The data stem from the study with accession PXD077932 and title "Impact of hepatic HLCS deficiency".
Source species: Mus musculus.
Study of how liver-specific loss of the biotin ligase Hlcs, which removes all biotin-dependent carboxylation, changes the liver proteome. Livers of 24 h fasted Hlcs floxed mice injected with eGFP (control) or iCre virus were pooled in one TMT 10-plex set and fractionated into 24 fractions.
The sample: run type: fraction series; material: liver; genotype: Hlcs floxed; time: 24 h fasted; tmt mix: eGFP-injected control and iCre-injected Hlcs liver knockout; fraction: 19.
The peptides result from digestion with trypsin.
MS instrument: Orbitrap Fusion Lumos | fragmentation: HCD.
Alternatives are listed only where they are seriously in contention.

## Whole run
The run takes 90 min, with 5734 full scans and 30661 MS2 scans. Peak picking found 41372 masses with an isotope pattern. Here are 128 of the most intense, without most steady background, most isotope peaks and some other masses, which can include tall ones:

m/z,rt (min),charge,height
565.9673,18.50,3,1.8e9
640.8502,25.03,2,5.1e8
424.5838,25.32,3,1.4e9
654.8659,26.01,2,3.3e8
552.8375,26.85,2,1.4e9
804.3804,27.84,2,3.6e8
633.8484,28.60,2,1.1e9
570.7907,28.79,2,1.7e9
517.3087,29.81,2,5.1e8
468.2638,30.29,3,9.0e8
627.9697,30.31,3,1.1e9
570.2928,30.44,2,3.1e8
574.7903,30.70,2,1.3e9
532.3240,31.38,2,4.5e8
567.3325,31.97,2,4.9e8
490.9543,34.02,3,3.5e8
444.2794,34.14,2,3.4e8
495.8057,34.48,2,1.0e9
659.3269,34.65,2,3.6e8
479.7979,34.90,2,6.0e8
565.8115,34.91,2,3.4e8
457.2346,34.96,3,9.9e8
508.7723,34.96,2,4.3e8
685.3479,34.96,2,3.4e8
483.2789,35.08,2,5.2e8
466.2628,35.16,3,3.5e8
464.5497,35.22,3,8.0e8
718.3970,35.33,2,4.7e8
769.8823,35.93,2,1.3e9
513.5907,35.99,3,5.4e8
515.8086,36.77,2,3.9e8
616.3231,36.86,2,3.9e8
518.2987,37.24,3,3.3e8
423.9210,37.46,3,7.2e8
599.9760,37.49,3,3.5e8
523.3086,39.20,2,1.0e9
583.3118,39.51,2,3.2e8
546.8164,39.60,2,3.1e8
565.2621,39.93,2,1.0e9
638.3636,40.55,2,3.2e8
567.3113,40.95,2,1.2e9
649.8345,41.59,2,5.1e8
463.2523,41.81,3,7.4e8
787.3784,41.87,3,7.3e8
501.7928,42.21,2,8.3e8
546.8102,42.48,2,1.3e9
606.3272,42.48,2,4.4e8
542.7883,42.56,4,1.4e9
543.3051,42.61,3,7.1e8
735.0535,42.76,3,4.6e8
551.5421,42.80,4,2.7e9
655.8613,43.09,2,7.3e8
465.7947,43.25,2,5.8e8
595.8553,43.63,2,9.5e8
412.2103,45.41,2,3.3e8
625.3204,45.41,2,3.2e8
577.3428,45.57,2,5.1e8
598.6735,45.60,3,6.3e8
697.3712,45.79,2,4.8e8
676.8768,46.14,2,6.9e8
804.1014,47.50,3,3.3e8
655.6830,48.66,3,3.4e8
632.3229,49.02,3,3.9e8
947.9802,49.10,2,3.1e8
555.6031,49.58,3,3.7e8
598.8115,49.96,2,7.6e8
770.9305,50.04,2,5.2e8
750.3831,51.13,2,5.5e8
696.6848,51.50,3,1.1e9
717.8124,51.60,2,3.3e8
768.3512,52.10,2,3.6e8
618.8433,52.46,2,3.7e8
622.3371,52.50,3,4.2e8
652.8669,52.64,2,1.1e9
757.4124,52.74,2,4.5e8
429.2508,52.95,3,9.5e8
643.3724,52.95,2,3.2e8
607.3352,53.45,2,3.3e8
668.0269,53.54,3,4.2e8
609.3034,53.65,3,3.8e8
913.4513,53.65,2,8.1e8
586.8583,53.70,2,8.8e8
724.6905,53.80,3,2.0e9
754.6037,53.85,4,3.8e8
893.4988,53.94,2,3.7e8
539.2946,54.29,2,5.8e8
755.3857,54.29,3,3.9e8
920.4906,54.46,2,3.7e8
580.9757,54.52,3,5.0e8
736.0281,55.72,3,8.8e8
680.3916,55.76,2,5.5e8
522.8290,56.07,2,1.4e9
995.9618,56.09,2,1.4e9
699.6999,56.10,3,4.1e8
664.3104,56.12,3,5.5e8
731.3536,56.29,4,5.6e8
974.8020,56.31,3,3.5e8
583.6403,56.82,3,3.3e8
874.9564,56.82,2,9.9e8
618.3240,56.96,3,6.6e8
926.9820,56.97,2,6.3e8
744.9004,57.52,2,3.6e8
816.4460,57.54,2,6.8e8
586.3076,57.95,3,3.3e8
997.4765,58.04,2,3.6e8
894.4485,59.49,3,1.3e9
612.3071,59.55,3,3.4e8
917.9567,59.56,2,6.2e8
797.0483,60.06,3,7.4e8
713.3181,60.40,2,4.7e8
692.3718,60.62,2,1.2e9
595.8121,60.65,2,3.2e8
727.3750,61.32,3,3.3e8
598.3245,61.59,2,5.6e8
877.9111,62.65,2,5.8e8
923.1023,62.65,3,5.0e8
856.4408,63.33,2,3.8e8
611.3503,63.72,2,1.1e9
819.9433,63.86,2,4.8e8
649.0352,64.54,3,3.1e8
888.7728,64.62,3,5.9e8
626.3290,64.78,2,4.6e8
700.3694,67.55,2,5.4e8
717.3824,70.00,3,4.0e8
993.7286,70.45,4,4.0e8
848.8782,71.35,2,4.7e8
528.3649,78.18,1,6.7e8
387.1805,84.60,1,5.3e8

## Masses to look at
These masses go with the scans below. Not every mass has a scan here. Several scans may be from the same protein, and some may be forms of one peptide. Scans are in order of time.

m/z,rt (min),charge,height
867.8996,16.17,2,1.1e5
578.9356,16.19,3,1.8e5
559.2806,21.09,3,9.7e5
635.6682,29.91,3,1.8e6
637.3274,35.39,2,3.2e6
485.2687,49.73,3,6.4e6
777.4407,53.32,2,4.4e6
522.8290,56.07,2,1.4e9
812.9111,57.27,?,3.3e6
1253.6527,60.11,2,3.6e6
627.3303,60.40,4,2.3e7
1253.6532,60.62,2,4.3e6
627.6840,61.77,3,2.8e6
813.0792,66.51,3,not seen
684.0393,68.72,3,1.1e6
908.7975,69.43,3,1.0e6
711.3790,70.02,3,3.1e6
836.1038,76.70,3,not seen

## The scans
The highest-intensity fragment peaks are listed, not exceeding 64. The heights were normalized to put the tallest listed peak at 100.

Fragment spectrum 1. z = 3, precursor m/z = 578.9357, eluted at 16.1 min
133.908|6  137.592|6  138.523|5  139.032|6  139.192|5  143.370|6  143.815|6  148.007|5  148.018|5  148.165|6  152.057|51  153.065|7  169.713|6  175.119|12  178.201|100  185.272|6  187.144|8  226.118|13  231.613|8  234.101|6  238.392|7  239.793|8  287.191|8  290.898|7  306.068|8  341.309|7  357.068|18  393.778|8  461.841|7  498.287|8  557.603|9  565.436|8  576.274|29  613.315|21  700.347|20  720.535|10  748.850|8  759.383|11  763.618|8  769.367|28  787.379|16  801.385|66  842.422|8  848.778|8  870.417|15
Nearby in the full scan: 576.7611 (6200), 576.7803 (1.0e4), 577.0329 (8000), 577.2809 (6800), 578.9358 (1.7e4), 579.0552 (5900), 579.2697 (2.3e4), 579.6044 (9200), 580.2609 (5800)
Fragment annotation: 175.119 -> y_1; 576.274 -> y_6; 801.385 -> y_8; 287.191 -> b_1; 498.287 -> b_3; 613.315 -> b_4; 700.347 -> b_5; 787.379 -> b_6; 769.367 -> b_6-H2O; 870.417 -> b_7-CH4SO; 759.383 -> a_6; 557.603 -> precursor-CH4SO+++
Possible peptides:
* (tmt)-GPNDSSM(ox)PQAASGDR (0.99)

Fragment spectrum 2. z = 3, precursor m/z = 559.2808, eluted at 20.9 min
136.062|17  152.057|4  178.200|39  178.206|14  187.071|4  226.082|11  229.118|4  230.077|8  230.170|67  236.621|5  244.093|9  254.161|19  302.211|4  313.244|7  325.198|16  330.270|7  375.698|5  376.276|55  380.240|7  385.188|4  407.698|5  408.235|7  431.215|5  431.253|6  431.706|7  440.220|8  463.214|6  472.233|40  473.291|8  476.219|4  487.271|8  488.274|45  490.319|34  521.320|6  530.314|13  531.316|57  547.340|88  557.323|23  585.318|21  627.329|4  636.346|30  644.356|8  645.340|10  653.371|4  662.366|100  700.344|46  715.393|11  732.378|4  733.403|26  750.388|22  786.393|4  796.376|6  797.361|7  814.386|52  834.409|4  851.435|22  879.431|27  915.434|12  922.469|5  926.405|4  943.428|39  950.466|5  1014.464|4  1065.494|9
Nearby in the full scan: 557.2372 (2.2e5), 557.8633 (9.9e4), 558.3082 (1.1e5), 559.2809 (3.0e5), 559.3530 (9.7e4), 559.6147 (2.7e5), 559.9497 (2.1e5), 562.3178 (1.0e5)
Fragment annotation: 376.276 -> y_1; 490.319 -> y_2; 547.340 -> y_3; 662.366 -> y_4; 733.403 -> y_5; 254.161 -> b_2; 325.198 -> b_3; 472.233 -> b_4; 236.621 -> b_4++; 585.318 -> b_5; 700.344 -> b_6; 814.386 -> b_7; 407.698 -> b_7++; 943.428 -> b_8; 1014.464 -> b_9; 473.291 -> y_2-NH3; 530.314 -> y_3-NH3; 644.356 -> y_4-H2O; 645.340 -> y_4-NH3; 715.393 -> y_5-H2O; 408.235 -> b_4-CH4SO; 521.320 -> b_5-CH4SO; 636.346 -> b_6-CH4SO; 750.388 -> b_7-CH4SO; 796.376 -> b_7-H2O; 797.361 -> b_7-NH3; 879.431 -> b_8-CH4SO; 926.405 -> b_8-NH3; 463.214 -> b_8-H2O++; 950.466 -> b_9-CH4SO; 1065.494 -> b_10-CH4SO; 557.323 -> a_5; 786.393 -> a_7; 915.434 -> a_8; 187.071 -> int AD; 226.082 -> int NE-H2O; 229.118 -> int LD; 230.077 -> int DN; 244.093 -> int NE; 230.170 -> cleaved tag
Possible peptides:
* RPAM(ox)LDNEADGNK(tmt) (0.99)

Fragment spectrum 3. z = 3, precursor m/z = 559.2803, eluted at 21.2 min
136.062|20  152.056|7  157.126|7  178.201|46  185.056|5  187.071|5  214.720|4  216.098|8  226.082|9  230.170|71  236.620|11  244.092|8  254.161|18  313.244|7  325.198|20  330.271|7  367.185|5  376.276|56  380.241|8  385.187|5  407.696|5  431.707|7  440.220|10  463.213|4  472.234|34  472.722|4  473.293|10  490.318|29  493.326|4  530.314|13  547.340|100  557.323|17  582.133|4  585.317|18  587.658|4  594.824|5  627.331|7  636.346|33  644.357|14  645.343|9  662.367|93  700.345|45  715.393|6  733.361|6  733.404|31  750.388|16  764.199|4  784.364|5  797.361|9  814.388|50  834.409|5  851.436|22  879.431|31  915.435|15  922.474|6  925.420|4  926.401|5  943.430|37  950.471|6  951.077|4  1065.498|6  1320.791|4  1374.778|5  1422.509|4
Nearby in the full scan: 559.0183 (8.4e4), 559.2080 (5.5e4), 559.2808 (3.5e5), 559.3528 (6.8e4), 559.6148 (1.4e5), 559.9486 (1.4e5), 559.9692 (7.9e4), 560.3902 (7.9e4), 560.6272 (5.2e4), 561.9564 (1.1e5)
Same precursor as scan 2 and at about the same time. The peaks in common include scan 2's b_7, b_7++, b_8, y_1, y_2, y_3, y_4 and y_5.
Fragment annotation: 376.276 -> y_1; 490.318 -> y_2; 547.340 -> y_3; 662.367 -> y_4; 733.404 -> y_5; 254.161 -> b_2; 325.198 -> b_3; 472.234 -> b_4; 236.620 -> b_4++; 585.317 -> b_5; 700.345 -> b_6; 814.388 -> b_7; 407.696 -> b_7++; 943.430 -> b_8; 473.293 -> y_2-NH3; 530.314 -> y_3-NH3; 644.357 -> y_4-H2O; 645.343 -> y_4-NH3; 715.393 -> y_5-H2O; 636.346 -> b_6-CH4SO; 750.388 -> b_7-CH4SO; 797.361 -> b_7-NH3; 879.431 -> b_8-CH4SO; 925.420 -> b_8-H2O; 926.401 -> b_8-NH3; 463.213 -> b_8-H2O++; 950.471 -> b_9-CH4SO; 1065.498 -> b_10-CH4SO; 557.323 -> a_5; 915.435 -> a_8; 187.071 -> int AD; 216.098 -> int NE-CO; 226.082 -> int NE-H2O; 244.092 -> int NE; 230.170 -> cleaved tag
Possible peptides:
* RPAM(ox)LDNEADGNK(tmt) (0.99)

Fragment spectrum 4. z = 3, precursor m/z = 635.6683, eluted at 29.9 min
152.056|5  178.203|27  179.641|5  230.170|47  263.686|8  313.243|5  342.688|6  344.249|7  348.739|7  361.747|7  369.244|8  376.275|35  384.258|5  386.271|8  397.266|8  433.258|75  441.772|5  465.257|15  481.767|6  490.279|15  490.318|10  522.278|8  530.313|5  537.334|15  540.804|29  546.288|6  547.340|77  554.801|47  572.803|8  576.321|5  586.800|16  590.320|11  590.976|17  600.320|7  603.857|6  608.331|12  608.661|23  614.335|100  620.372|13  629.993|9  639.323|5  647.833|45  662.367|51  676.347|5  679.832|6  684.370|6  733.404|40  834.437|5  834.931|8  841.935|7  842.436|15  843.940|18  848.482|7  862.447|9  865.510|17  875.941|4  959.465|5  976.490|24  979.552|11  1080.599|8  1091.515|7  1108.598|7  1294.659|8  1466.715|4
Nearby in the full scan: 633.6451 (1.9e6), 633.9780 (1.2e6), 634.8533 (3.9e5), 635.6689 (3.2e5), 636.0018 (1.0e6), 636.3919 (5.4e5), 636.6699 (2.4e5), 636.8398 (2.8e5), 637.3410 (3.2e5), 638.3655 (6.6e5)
Relative to scan 2, the neutral mass is about 229.16 Da heavier. Recurring here: that scan's y_1, y_2, y_3, y_4 and y_5. Moved by the same mass, divided by the ion's charge: that scan's b_7++ to 522.278.
Fragment annotation: 376.275 -> y_1; 490.318 -> y_2; 547.340 -> y_3; 662.367 -> y_4; 733.404 -> y_5; 862.447 -> y_6; 976.490 -> y_7; 1091.515 -> y_8; 386.271 -> b_1; 465.257 -> b_6++; 522.278 -> b_7++; 586.800 -> b_8++; 679.832 -> b_10++; 530.313 -> y_3-NH3; 959.465 -> y_7-NH3; 537.334 -> b_3-NH3; 684.370 -> b_4-NH3; 342.688 -> b_4-NH3++; 865.510 -> b_6-CH4SO; 979.552 -> b_7-CH4SO; 1108.598 -> b_8-CH4SO; 1294.659 -> b_10-CH4SO; 614.335 -> precursor-CH4SO+++; 629.993 -> precursor-NH3+++; 230.170 -> cleaved tag
Possible peptides:
* (tmt)-RPAM(ox)LDNEADGNK(tmt) (0.99)

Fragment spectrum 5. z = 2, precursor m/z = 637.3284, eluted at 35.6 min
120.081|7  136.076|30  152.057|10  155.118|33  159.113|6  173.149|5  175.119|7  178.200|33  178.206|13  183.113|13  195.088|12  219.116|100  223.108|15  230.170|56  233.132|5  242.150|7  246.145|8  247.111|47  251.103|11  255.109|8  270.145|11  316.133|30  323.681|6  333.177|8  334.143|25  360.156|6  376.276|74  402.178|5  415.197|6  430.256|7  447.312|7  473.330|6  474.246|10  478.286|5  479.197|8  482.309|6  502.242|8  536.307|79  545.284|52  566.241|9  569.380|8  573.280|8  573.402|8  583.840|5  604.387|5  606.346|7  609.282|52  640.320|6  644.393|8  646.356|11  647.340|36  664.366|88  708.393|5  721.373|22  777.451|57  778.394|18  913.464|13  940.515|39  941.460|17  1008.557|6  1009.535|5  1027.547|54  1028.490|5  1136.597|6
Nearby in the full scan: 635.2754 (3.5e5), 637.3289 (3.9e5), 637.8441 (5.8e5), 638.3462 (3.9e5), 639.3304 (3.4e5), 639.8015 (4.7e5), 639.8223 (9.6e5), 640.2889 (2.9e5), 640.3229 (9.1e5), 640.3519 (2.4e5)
Fragment annotation: 376.276 -> y_1; 536.307 -> y_2; 664.366 -> y_3; 777.451 -> y_4; 940.515 -> y_5; 1027.547 -> y_6; 247.111 -> b_2; 334.143 -> b_3; 646.356 -> y_3-H2O; 647.340 -> y_3-NH3; 1009.535 -> y_6-H2O; 183.113 -> b_2-CH4SO; 270.145 -> b_3-CH4SO; 316.133 -> b_3-H2O; 479.197 -> b_4-H2O; 219.116 -> a_2; 223.108 -> int SY-CO; 242.150 -> int IQ; 251.103 -> int SY; 402.178 -> int IQC(cam); 136.076 -> immonium Y; 230.170 -> cleaved tag
Possible peptides:
* M(ox)VSYIQC(cam)K(tmt) (0.99)

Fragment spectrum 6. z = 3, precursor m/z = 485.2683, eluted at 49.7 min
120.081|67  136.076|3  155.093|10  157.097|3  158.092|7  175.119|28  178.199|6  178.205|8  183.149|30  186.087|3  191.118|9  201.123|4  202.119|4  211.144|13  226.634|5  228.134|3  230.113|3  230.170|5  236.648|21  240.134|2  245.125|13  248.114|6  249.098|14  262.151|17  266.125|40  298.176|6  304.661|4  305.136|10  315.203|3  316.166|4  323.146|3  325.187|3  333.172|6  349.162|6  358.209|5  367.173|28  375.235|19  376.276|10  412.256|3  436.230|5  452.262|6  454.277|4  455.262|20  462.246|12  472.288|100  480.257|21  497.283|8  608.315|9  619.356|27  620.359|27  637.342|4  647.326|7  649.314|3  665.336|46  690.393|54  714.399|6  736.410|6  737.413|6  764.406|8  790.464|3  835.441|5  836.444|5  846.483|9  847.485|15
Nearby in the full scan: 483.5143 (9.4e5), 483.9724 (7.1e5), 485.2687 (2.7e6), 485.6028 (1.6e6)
Fragment annotation: none
Possible peptides: unidentified

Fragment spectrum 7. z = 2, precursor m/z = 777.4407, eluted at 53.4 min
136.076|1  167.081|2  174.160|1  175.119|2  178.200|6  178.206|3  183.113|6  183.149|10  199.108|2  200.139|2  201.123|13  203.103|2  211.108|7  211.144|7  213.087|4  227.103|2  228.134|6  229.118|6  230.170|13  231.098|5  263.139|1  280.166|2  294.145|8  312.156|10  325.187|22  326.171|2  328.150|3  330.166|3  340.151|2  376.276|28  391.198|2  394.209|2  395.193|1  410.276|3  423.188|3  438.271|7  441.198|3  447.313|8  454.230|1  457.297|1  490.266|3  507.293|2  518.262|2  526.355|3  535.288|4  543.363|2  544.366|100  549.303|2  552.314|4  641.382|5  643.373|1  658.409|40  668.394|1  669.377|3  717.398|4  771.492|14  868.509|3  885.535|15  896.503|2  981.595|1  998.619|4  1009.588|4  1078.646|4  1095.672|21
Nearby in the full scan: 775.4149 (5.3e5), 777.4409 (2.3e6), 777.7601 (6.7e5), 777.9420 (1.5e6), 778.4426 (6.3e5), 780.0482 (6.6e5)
Fragment annotation: 376.276 -> y_1; 447.313 -> y_2; 544.366 -> y_3; 658.409 -> y_4; 771.492 -> y_5; 885.535 -> y_6; 998.619 -> y_7; 1095.672 -> y_8; 229.118 -> b_2; 330.166 -> b_3; 526.355 -> y_3-H2O; 641.382 -> y_4-NH3; 868.509 -> y_6-NH3; 981.595 -> y_7-NH3; 1078.646 -> y_8-NH3; 211.108 -> b_2-H2O; 312.156 -> b_3-H2O; 441.198 -> b_4-H2O; 201.123 -> a_2; 183.149 -> int PL-CO; 199.108 -> int EP-CO; 200.139 -> int LN-CO; 203.103 -> int TE-CO; 211.144 -> int PL; 213.087 -> int TE-H2O; 227.103 -> int EP; 228.134 -> int LN; 231.098 -> int TE; 325.187 -> int PLN; 328.150 -> int TEP; 438.271 -> int PLNL; 454.230 -> int EPLN; 552.314 -> int PLNLN; 230.170 -> cleaved tag
Possible peptides:
* EVTEPLNLNPAK(tmt) (0.99)

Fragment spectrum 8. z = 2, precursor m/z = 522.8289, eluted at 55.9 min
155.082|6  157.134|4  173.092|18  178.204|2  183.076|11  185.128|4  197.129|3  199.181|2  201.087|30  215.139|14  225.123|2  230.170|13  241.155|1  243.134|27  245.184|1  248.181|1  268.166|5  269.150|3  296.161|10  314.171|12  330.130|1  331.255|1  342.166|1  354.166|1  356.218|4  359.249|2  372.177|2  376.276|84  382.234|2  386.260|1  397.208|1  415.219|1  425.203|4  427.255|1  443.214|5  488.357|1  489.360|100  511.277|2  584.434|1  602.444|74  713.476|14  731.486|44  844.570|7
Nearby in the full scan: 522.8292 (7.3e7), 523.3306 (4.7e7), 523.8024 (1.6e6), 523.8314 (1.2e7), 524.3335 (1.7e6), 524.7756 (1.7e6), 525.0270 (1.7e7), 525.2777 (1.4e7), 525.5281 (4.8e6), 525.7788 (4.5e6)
Fragment annotation: 376.276 -> y_1; 489.360 -> y_2; 602.444 -> y_3; 731.486 -> y_4; 844.570 -> y_5; 201.087 -> b_2; 314.171 -> b_3; 443.214 -> b_4; 359.249 -> y_1-NH3; 584.434 -> y_3-H2O; 713.476 -> y_4-H2O; 183.076 -> b_2-H2O; 296.161 -> b_3-H2O; 425.203 -> b_4-H2O; 173.092 -> a_2; 415.219 -> a_4; 157.134 -> int AL-CO; 185.128 -> int AL; 215.139 -> int LE-CO; 225.123 -> int LE-H2O; 243.134 -> int LE; 356.218 -> int LEL; 427.255 -> int ALEL; 230.170 -> cleaved tag
Possible peptides:
* EALELLK(tmt) (0.50)
* EALELIK(tmt) (0.50)
The I/L forms fit the peaks equally well.

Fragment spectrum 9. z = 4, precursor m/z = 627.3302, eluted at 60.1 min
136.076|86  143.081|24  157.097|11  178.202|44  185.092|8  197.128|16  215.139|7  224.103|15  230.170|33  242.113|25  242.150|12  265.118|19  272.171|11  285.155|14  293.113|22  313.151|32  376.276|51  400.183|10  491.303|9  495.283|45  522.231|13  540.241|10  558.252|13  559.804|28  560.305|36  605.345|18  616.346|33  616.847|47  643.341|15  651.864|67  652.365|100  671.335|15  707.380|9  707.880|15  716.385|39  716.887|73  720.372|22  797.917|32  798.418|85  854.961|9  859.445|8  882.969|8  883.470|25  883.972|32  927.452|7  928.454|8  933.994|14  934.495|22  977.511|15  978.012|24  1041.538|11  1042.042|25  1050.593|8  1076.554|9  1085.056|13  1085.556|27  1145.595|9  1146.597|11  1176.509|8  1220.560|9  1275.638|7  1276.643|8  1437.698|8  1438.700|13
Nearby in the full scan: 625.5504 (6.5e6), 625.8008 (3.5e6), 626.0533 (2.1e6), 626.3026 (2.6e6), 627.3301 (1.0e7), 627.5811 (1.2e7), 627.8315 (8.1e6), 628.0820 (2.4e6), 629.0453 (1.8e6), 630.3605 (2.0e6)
Fragment annotation: 376.276 -> y_1; 491.303 -> y_2; 605.345 -> y_3; 720.372 -> y_4; 495.283 -> y_6++; 559.804 -> y_7++; 616.346 -> y_8++; 651.864 -> y_9++; 716.385 -> y_10++; 797.917 -> y_11++; 882.969 -> y_13++; 143.081 -> b_2; 242.150 -> b_3; 859.445 -> y_5-NH3; 707.380 -> y_10-H2O++; 224.103 -> int PSG-H2O; 242.113 -> int PSG; 313.151 -> int PSGA; 400.183 -> int PSGAS; 136.076 -> immonium Y; 230.170 -> cleaved tag; 560.305 -> y_7++ isotope; 616.847 -> y_8++ isotope; 652.365 -> y_9++ isotope; 707.880 -> y_10-H2O++ isotope
Possible peptides:
* AAVPSGASTGIYEALELRDNDK(tmt) (0.99)

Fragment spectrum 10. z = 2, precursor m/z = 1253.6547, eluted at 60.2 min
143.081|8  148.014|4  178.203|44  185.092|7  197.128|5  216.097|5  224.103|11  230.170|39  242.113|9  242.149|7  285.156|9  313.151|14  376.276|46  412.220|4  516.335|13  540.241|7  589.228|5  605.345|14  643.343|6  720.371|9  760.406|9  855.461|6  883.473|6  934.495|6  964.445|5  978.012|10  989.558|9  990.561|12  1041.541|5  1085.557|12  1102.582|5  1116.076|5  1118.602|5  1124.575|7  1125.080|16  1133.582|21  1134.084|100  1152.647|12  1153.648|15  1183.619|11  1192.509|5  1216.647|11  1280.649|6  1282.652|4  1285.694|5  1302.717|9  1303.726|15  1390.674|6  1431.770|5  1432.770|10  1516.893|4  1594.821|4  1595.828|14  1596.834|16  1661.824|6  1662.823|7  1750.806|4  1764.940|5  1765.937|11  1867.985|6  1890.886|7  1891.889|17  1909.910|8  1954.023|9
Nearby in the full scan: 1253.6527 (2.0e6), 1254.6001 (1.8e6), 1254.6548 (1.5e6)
Same neutral mass as scan 9, at another charge and at about the same time. Shared peaks include that scan's b_2, b_3, y_1, y_3 and y_4.
Fragment annotation: 376.276 -> y_1; 605.345 -> y_3; 720.371 -> y_4; 989.558 -> y_6; 1118.602 -> y_7; 1302.717 -> y_9; 1431.770 -> y_10; 1594.821 -> y_11; 1764.940 -> y_13; 143.081 -> b_2; 242.149 -> b_3; 1285.694 -> y_9-NH3; 1124.575 -> y_19-NH3++; 230.170 -> cleaved tag; 1125.080 -> y_19-NH3++ isotope
Possible peptides:
* AAVPSGASTGIYEALELRDNDK(tmt) (0.99)

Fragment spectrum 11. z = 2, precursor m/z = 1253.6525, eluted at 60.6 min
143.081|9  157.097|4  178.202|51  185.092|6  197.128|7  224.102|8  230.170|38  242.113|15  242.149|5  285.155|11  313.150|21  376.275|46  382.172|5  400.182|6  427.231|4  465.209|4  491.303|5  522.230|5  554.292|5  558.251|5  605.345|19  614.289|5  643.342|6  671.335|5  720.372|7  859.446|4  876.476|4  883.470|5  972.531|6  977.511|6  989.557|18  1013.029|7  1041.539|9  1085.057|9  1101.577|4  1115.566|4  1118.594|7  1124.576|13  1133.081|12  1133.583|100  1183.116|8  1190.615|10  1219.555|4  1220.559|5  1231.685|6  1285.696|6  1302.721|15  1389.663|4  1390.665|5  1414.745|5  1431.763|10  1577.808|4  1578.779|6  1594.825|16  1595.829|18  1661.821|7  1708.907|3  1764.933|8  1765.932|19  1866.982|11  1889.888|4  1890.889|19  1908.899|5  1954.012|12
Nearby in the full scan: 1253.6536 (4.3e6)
Same neutral mass as scan 9, in a different charge state. The peaks in common include scan 9's b_2, b_3, y_1, y_2, y_3 and y_4.
Fragment annotation: 376.275 -> y_1; 491.303 -> y_2; 605.345 -> y_3; 720.372 -> y_4; 876.476 -> y_5; 989.557 -> y_6; 1118.594 -> y_7; 1231.685 -> y_8; 1302.721 -> y_9; 1431.763 -> y_10; 1594.825 -> y_11; 1764.933 -> y_13; 1133.081 -> y_19++; 143.081 -> b_2; 242.149 -> b_3; 554.292 -> b_7; 859.446 -> y_5-NH3; 972.531 -> y_6-NH3; 1101.577 -> y_7-NH3; 1285.696 -> y_9-NH3; 1414.745 -> y_10-NH3; 1577.808 -> y_11-NH3; 1124.576 -> y_19-NH3++; 224.102 -> int PSG-H2O; 242.113 -> int PSG; 313.150 -> int PSGA; 400.182 -> int PSGAS; 230.170 -> cleaved tag; 1595.829 -> y_11 isotope
Possible peptides:
* AAVPSGASTGIYEALELRDNDK(tmt) (0.99)

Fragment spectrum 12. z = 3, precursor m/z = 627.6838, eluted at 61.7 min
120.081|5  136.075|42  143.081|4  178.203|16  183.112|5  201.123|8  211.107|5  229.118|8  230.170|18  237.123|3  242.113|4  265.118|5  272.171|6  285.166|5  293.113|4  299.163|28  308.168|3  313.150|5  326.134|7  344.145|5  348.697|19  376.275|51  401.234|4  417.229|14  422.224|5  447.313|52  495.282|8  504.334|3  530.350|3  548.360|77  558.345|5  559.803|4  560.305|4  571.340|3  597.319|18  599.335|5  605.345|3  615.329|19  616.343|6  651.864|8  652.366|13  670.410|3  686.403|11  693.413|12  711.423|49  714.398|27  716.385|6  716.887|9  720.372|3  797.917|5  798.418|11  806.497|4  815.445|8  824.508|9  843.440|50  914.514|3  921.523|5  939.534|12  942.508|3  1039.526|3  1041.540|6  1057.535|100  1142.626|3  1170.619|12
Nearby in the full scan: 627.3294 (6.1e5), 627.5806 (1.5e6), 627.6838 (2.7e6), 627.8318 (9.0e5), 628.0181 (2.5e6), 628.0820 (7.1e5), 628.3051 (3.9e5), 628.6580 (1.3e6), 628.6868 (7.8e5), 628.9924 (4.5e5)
Fragment annotation: 376.275 -> y_1; 447.313 -> y_2; 548.360 -> y_3; 711.423 -> y_4; 824.508 -> y_5; 939.534 -> y_6; 401.234 -> b_2; 615.329 -> b_4; 714.398 -> b_5; 843.440 -> b_6; 942.508 -> b_7; 1057.535 -> b_8; 1170.619 -> b_9; 530.350 -> y_3-H2O; 693.413 -> y_4-H2O; 806.497 -> y_5-H2O; 921.523 -> y_6-H2O; 597.319 -> b_4-H2O; 1039.526 -> b_8-H2O; 686.403 -> a_5; 815.445 -> a_6; 914.514 -> a_7; 1142.626 -> a_9; 183.112 -> int TV-H2O; 201.123 -> int TV; 211.107 -> int VE-H2O; 229.118 -> int VE; 237.123 -> int YT-CO; 265.118 -> int YT; 326.134 -> int EVD-H2O; 344.145 -> int EVD; 136.075 -> immonium Y; 230.170 -> cleaved tag
Possible peptides:
* (tmt)-GNP(ox)TVEVDLYTAK(tmt) (0.60)

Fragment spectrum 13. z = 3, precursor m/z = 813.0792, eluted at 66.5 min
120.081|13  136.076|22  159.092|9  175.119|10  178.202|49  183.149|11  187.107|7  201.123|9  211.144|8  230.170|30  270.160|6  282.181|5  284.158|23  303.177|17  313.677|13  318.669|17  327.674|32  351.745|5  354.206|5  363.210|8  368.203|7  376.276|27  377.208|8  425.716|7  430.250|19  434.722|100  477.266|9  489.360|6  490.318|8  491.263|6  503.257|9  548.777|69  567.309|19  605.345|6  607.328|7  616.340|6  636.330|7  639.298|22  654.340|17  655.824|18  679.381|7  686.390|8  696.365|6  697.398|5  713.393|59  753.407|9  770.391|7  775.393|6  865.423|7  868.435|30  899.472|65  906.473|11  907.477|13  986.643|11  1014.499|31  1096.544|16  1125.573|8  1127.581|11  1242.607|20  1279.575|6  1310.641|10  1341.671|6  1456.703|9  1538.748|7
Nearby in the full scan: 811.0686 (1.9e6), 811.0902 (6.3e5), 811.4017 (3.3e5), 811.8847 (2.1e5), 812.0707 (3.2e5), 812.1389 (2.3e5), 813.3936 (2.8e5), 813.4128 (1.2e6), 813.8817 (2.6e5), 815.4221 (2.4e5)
Fragment annotation: 175.119 -> y_1; 303.177 -> y_2; 503.257 -> y_4; 616.340 -> y_5; 713.393 -> y_6; 899.472 -> y_7; 1014.499 -> y_8; 1127.581 -> y_9; 1242.607 -> y_10; 1341.671 -> y_11; 1456.703 -> y_12; 430.250 -> b_2; 567.309 -> b_3; 284.158 -> b_3++; 654.340 -> b_4; 327.674 -> b_4++; 753.407 -> b_5; 377.208 -> b_5++; 868.435 -> b_6; 434.722 -> b_6++; 491.263 -> b_7++; 1096.544 -> b_8; 548.777 -> b_8++; 1310.641 -> b_10; 655.824 -> b_10++; 1538.748 -> b_12; 696.365 -> y_6-NH3; 636.330 -> b_4-H2O; 318.669 -> b_4-H2O++; 368.203 -> b_5-H2O++; 425.716 -> b_6-H2O++; 183.149 -> int PI-CO; 187.107 -> int SV; 211.144 -> int PI; 282.181 -> int PIA; 159.092 -> immonium W; 230.170 -> cleaved tag
Possible peptides:
* (tmt)-AEHSVDIDVDIDWPIAEQR (0.99)

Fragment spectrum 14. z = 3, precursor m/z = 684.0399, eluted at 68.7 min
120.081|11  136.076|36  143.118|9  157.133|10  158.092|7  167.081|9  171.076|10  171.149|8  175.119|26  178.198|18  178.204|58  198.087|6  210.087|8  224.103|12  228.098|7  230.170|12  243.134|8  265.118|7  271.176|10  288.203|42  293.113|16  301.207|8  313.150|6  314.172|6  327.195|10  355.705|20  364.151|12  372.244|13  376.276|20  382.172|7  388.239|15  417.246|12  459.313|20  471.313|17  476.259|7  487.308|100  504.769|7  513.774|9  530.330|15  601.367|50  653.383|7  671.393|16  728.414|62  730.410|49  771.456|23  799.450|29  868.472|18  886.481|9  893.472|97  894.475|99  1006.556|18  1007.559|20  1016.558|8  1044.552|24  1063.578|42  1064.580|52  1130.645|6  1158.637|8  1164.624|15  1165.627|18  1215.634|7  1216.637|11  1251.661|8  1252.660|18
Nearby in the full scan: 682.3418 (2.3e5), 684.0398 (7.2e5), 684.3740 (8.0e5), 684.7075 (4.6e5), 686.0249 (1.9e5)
Fragment annotation: 175.119 -> y_1; 288.203 -> y_2; 417.246 -> y_3; 530.330 -> y_4; 601.367 -> y_5; 730.410 -> y_6; 893.472 -> y_7; 1006.556 -> y_8; 1063.578 -> y_9; 1164.624 -> y_10; 1251.661 -> y_11; 301.207 -> b_1; 372.244 -> b_2; 471.313 -> b_3; 671.393 -> b_5; 728.414 -> b_6; 799.450 -> b_7; 886.481 -> b_8; 1044.552 -> b_10; 158.092 -> y_1-NH3; 271.176 -> y_2-NH3; 653.383 -> b_5-H2O; 868.472 -> b_8-H2O; 771.456 -> a_7; 1016.558 -> a_10; 243.134 -> int LE; 265.118 -> int YE-CO; 293.113 -> int YE; 314.172 -> int EAL; 364.151 -> int YEA; 136.076 -> immonium Y; 230.170 -> cleaved tag; 894.475 -> y_7 isotope; 1007.559 -> y_8 isotope; 1064.580 -> y_9 isotope; 1165.627 -> y_10 isotope
Possible peptides:
* (tmt)-AAVP(ox)SGASTGIYEALELR (0.65)

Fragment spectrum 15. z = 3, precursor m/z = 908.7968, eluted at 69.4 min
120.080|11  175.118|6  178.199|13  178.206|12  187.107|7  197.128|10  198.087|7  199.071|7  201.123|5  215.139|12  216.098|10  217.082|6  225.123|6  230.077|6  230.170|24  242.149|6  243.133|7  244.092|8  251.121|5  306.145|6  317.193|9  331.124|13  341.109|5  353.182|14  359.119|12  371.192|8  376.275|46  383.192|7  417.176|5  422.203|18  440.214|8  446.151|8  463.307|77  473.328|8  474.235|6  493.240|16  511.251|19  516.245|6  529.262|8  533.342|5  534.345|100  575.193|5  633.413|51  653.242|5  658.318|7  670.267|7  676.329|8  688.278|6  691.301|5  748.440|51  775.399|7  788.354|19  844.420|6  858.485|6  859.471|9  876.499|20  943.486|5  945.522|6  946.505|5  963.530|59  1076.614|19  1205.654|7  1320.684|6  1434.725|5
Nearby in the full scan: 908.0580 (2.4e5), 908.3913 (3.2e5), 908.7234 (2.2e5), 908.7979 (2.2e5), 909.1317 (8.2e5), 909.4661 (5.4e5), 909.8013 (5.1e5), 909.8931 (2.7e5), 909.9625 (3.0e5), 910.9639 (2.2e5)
Fragment annotation: 376.275 -> y_1; 463.307 -> y_2; 534.345 -> y_3; 633.413 -> y_4; 748.440 -> y_5; 876.499 -> y_6; 963.530 -> y_7; 1076.614 -> y_8; 1205.654 -> y_9; 1320.684 -> y_10; 1434.725 -> y_11; 243.133 -> b_2; 371.192 -> b_3; 529.262 -> b_5; 676.329 -> b_6; 775.399 -> b_7; 858.485 -> y_6-H2O; 859.471 -> y_6-NH3; 945.522 -> y_7-H2O; 946.505 -> y_7-NH3; 225.123 -> b_2-H2O; 353.182 -> b_3-H2O; 440.214 -> b_4-H2O; 511.251 -> b_5-H2O; 658.318 -> b_6-H2O; 844.420 -> b_8-H2O; 943.486 -> b_9-H2O; 215.139 -> a_2; 187.107 -> int VS; 198.087 -> int QS-H2O; 199.071 -> int SE-H2O; 201.123 -> int LS; 216.098 -> int QS; 217.082 -> int SE; 230.077 -> int ND; 242.149 -> int IQ; 244.092 -> int EN; 306.145 -> int SAF; 331.124 -> int SEN; 341.109 -> int END-H2O; 359.119 -> int END; 446.151 -> int SEND; 120.080 -> immonium F; 230.170 -> cleaved tag
Possible peptides:
* EIQSAFVSVLSENDELSQDVASK(tmt) (0.99)

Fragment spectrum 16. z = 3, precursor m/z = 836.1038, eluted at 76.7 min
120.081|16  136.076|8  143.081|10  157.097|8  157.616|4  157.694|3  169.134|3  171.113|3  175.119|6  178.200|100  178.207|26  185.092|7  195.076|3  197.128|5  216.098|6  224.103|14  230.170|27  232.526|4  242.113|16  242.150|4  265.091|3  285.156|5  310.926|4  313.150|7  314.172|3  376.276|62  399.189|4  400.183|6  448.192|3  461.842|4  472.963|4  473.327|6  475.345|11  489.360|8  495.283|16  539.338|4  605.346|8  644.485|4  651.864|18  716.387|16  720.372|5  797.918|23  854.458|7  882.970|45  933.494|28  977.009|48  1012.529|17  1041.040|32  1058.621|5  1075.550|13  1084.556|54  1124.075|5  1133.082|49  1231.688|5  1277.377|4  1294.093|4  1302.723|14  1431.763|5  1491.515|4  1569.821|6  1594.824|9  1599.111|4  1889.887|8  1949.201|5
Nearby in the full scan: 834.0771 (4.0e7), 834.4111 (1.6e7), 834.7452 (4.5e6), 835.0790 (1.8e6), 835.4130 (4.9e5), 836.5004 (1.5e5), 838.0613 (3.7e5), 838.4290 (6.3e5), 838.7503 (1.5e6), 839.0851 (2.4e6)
The same neutral mass as scan 11, in a different charge state, but 16 min later. The peaks in common include that scan's y_1, y_3, y_4, y_8, y_9, y_10, y_11 and y_19++.
Fragment annotation: 376.276 -> y_1; 605.346 -> y_3; 720.372 -> y_4; 495.283 -> y_6++; 1231.688 -> y_8; 1302.723 -> y_9; 651.864 -> y_9++; 1431.763 -> y_10; 716.387 -> y_10++; 1594.824 -> y_11; 797.918 -> y_11++; 854.458 -> y_12++; 882.970 -> y_13++; 933.494 -> y_14++; 977.009 -> y_15++; 1012.529 -> y_16++; 1041.040 -> y_17++; 1084.556 -> y_18++; 1133.082 -> y_19++; 143.081 -> b_2; 242.150 -> b_3; 1075.550 -> b_12; 1124.075 -> y_19-H2O++; 157.097 -> int PS-CO; 169.134 -> int VP-CO; 171.113 -> int AV; 185.092 -> int PS; 197.128 -> int VP; 216.098 -> int SGA; 224.103 -> int PSG-H2O; 242.113 -> int PSG; 313.150 -> int PSGA; 314.172 -> int EAL; 400.183 -> int PSGAS; 136.076 -> immonium Y; 230.170 -> cleaved tag
Possible peptides:
* AAVPSGASTGIYEALELRDNDK(tmt) (0.99)

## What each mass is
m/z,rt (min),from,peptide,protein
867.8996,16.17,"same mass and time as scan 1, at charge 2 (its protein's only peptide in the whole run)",(tmt)-GPNDSSM(ox)PQAASGDR,Ncoa2 (rests on one peptide)
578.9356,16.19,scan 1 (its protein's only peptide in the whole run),(tmt)-GPNDSSM(ox)PQAASGDR,Ncoa2 (rests on one peptide)
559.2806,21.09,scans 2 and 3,RPAM(ox)LDNEADGNK(tmt),Usp7
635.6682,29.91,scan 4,(tmt)-RPAM(ox)LDNEADGNK(tmt),Usp7
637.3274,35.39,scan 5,M(ox)VSYIQC(cam)K(tmt),Usp7
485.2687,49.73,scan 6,unknown,-
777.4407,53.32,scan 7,EVTEPLNLNPAK(tmt),Cmas
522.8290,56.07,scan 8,EALELLK(tmt) (I or L uncertain),Eno1 (or a close relative)
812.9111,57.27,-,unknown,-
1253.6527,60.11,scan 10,AAVPSGASTGIYEALELRDNDK(tmt),Eno1
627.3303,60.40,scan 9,AAVPSGASTGIYEALELRDNDK(tmt),Eno1
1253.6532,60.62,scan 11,AAVPSGASTGIYEALELRDNDK(tmt),Eno1
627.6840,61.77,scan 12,(tmt)-GNP(ox)TVEVDLYTAK(tmt) (uncertain),"Eno1 (or a close relative), if the peptide is right"
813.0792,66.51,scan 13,(tmt)-AEHSVDIDVDIDWPIAEQR,Cmas
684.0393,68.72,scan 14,(tmt)-AAVP(ox)SGASTGIYEALELR (uncertain),"Eno1 (or a close relative), if the peptide is right"
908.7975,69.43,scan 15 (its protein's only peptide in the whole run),EIQSAFVSVLSENDELSQDVASK(tmt),Ecpas (rests on one peptide)
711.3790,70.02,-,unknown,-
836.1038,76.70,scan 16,AAVPSGASTGIYEALELRDNDK(tmt),Eno1

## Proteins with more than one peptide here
- Scans 2, 3, 4 and 5: 2 peptides of Ubiquitin carboxyl-terminal hydrolase 7 (Usp7, Q6A4J8). These scans cover residues 329-336 and 635-647 of its 1103 residues.
- Scans 7 and 13: 2 peptides of N-acylneuraminate cytidylyltransferase (Cmas, Q99KK2). These scans cover residues 187-198 and 240-258 of its 432 residues.
- Scans 8, 9, 10, 11 and 16: 2 peptides of Alpha-enolase (Eno1, P17182). These scans cover residues 33-54 and 222-228 of its 434 residues. 1 of the peptides could also come from a close relative. Scans 12 and 14 may belong here too.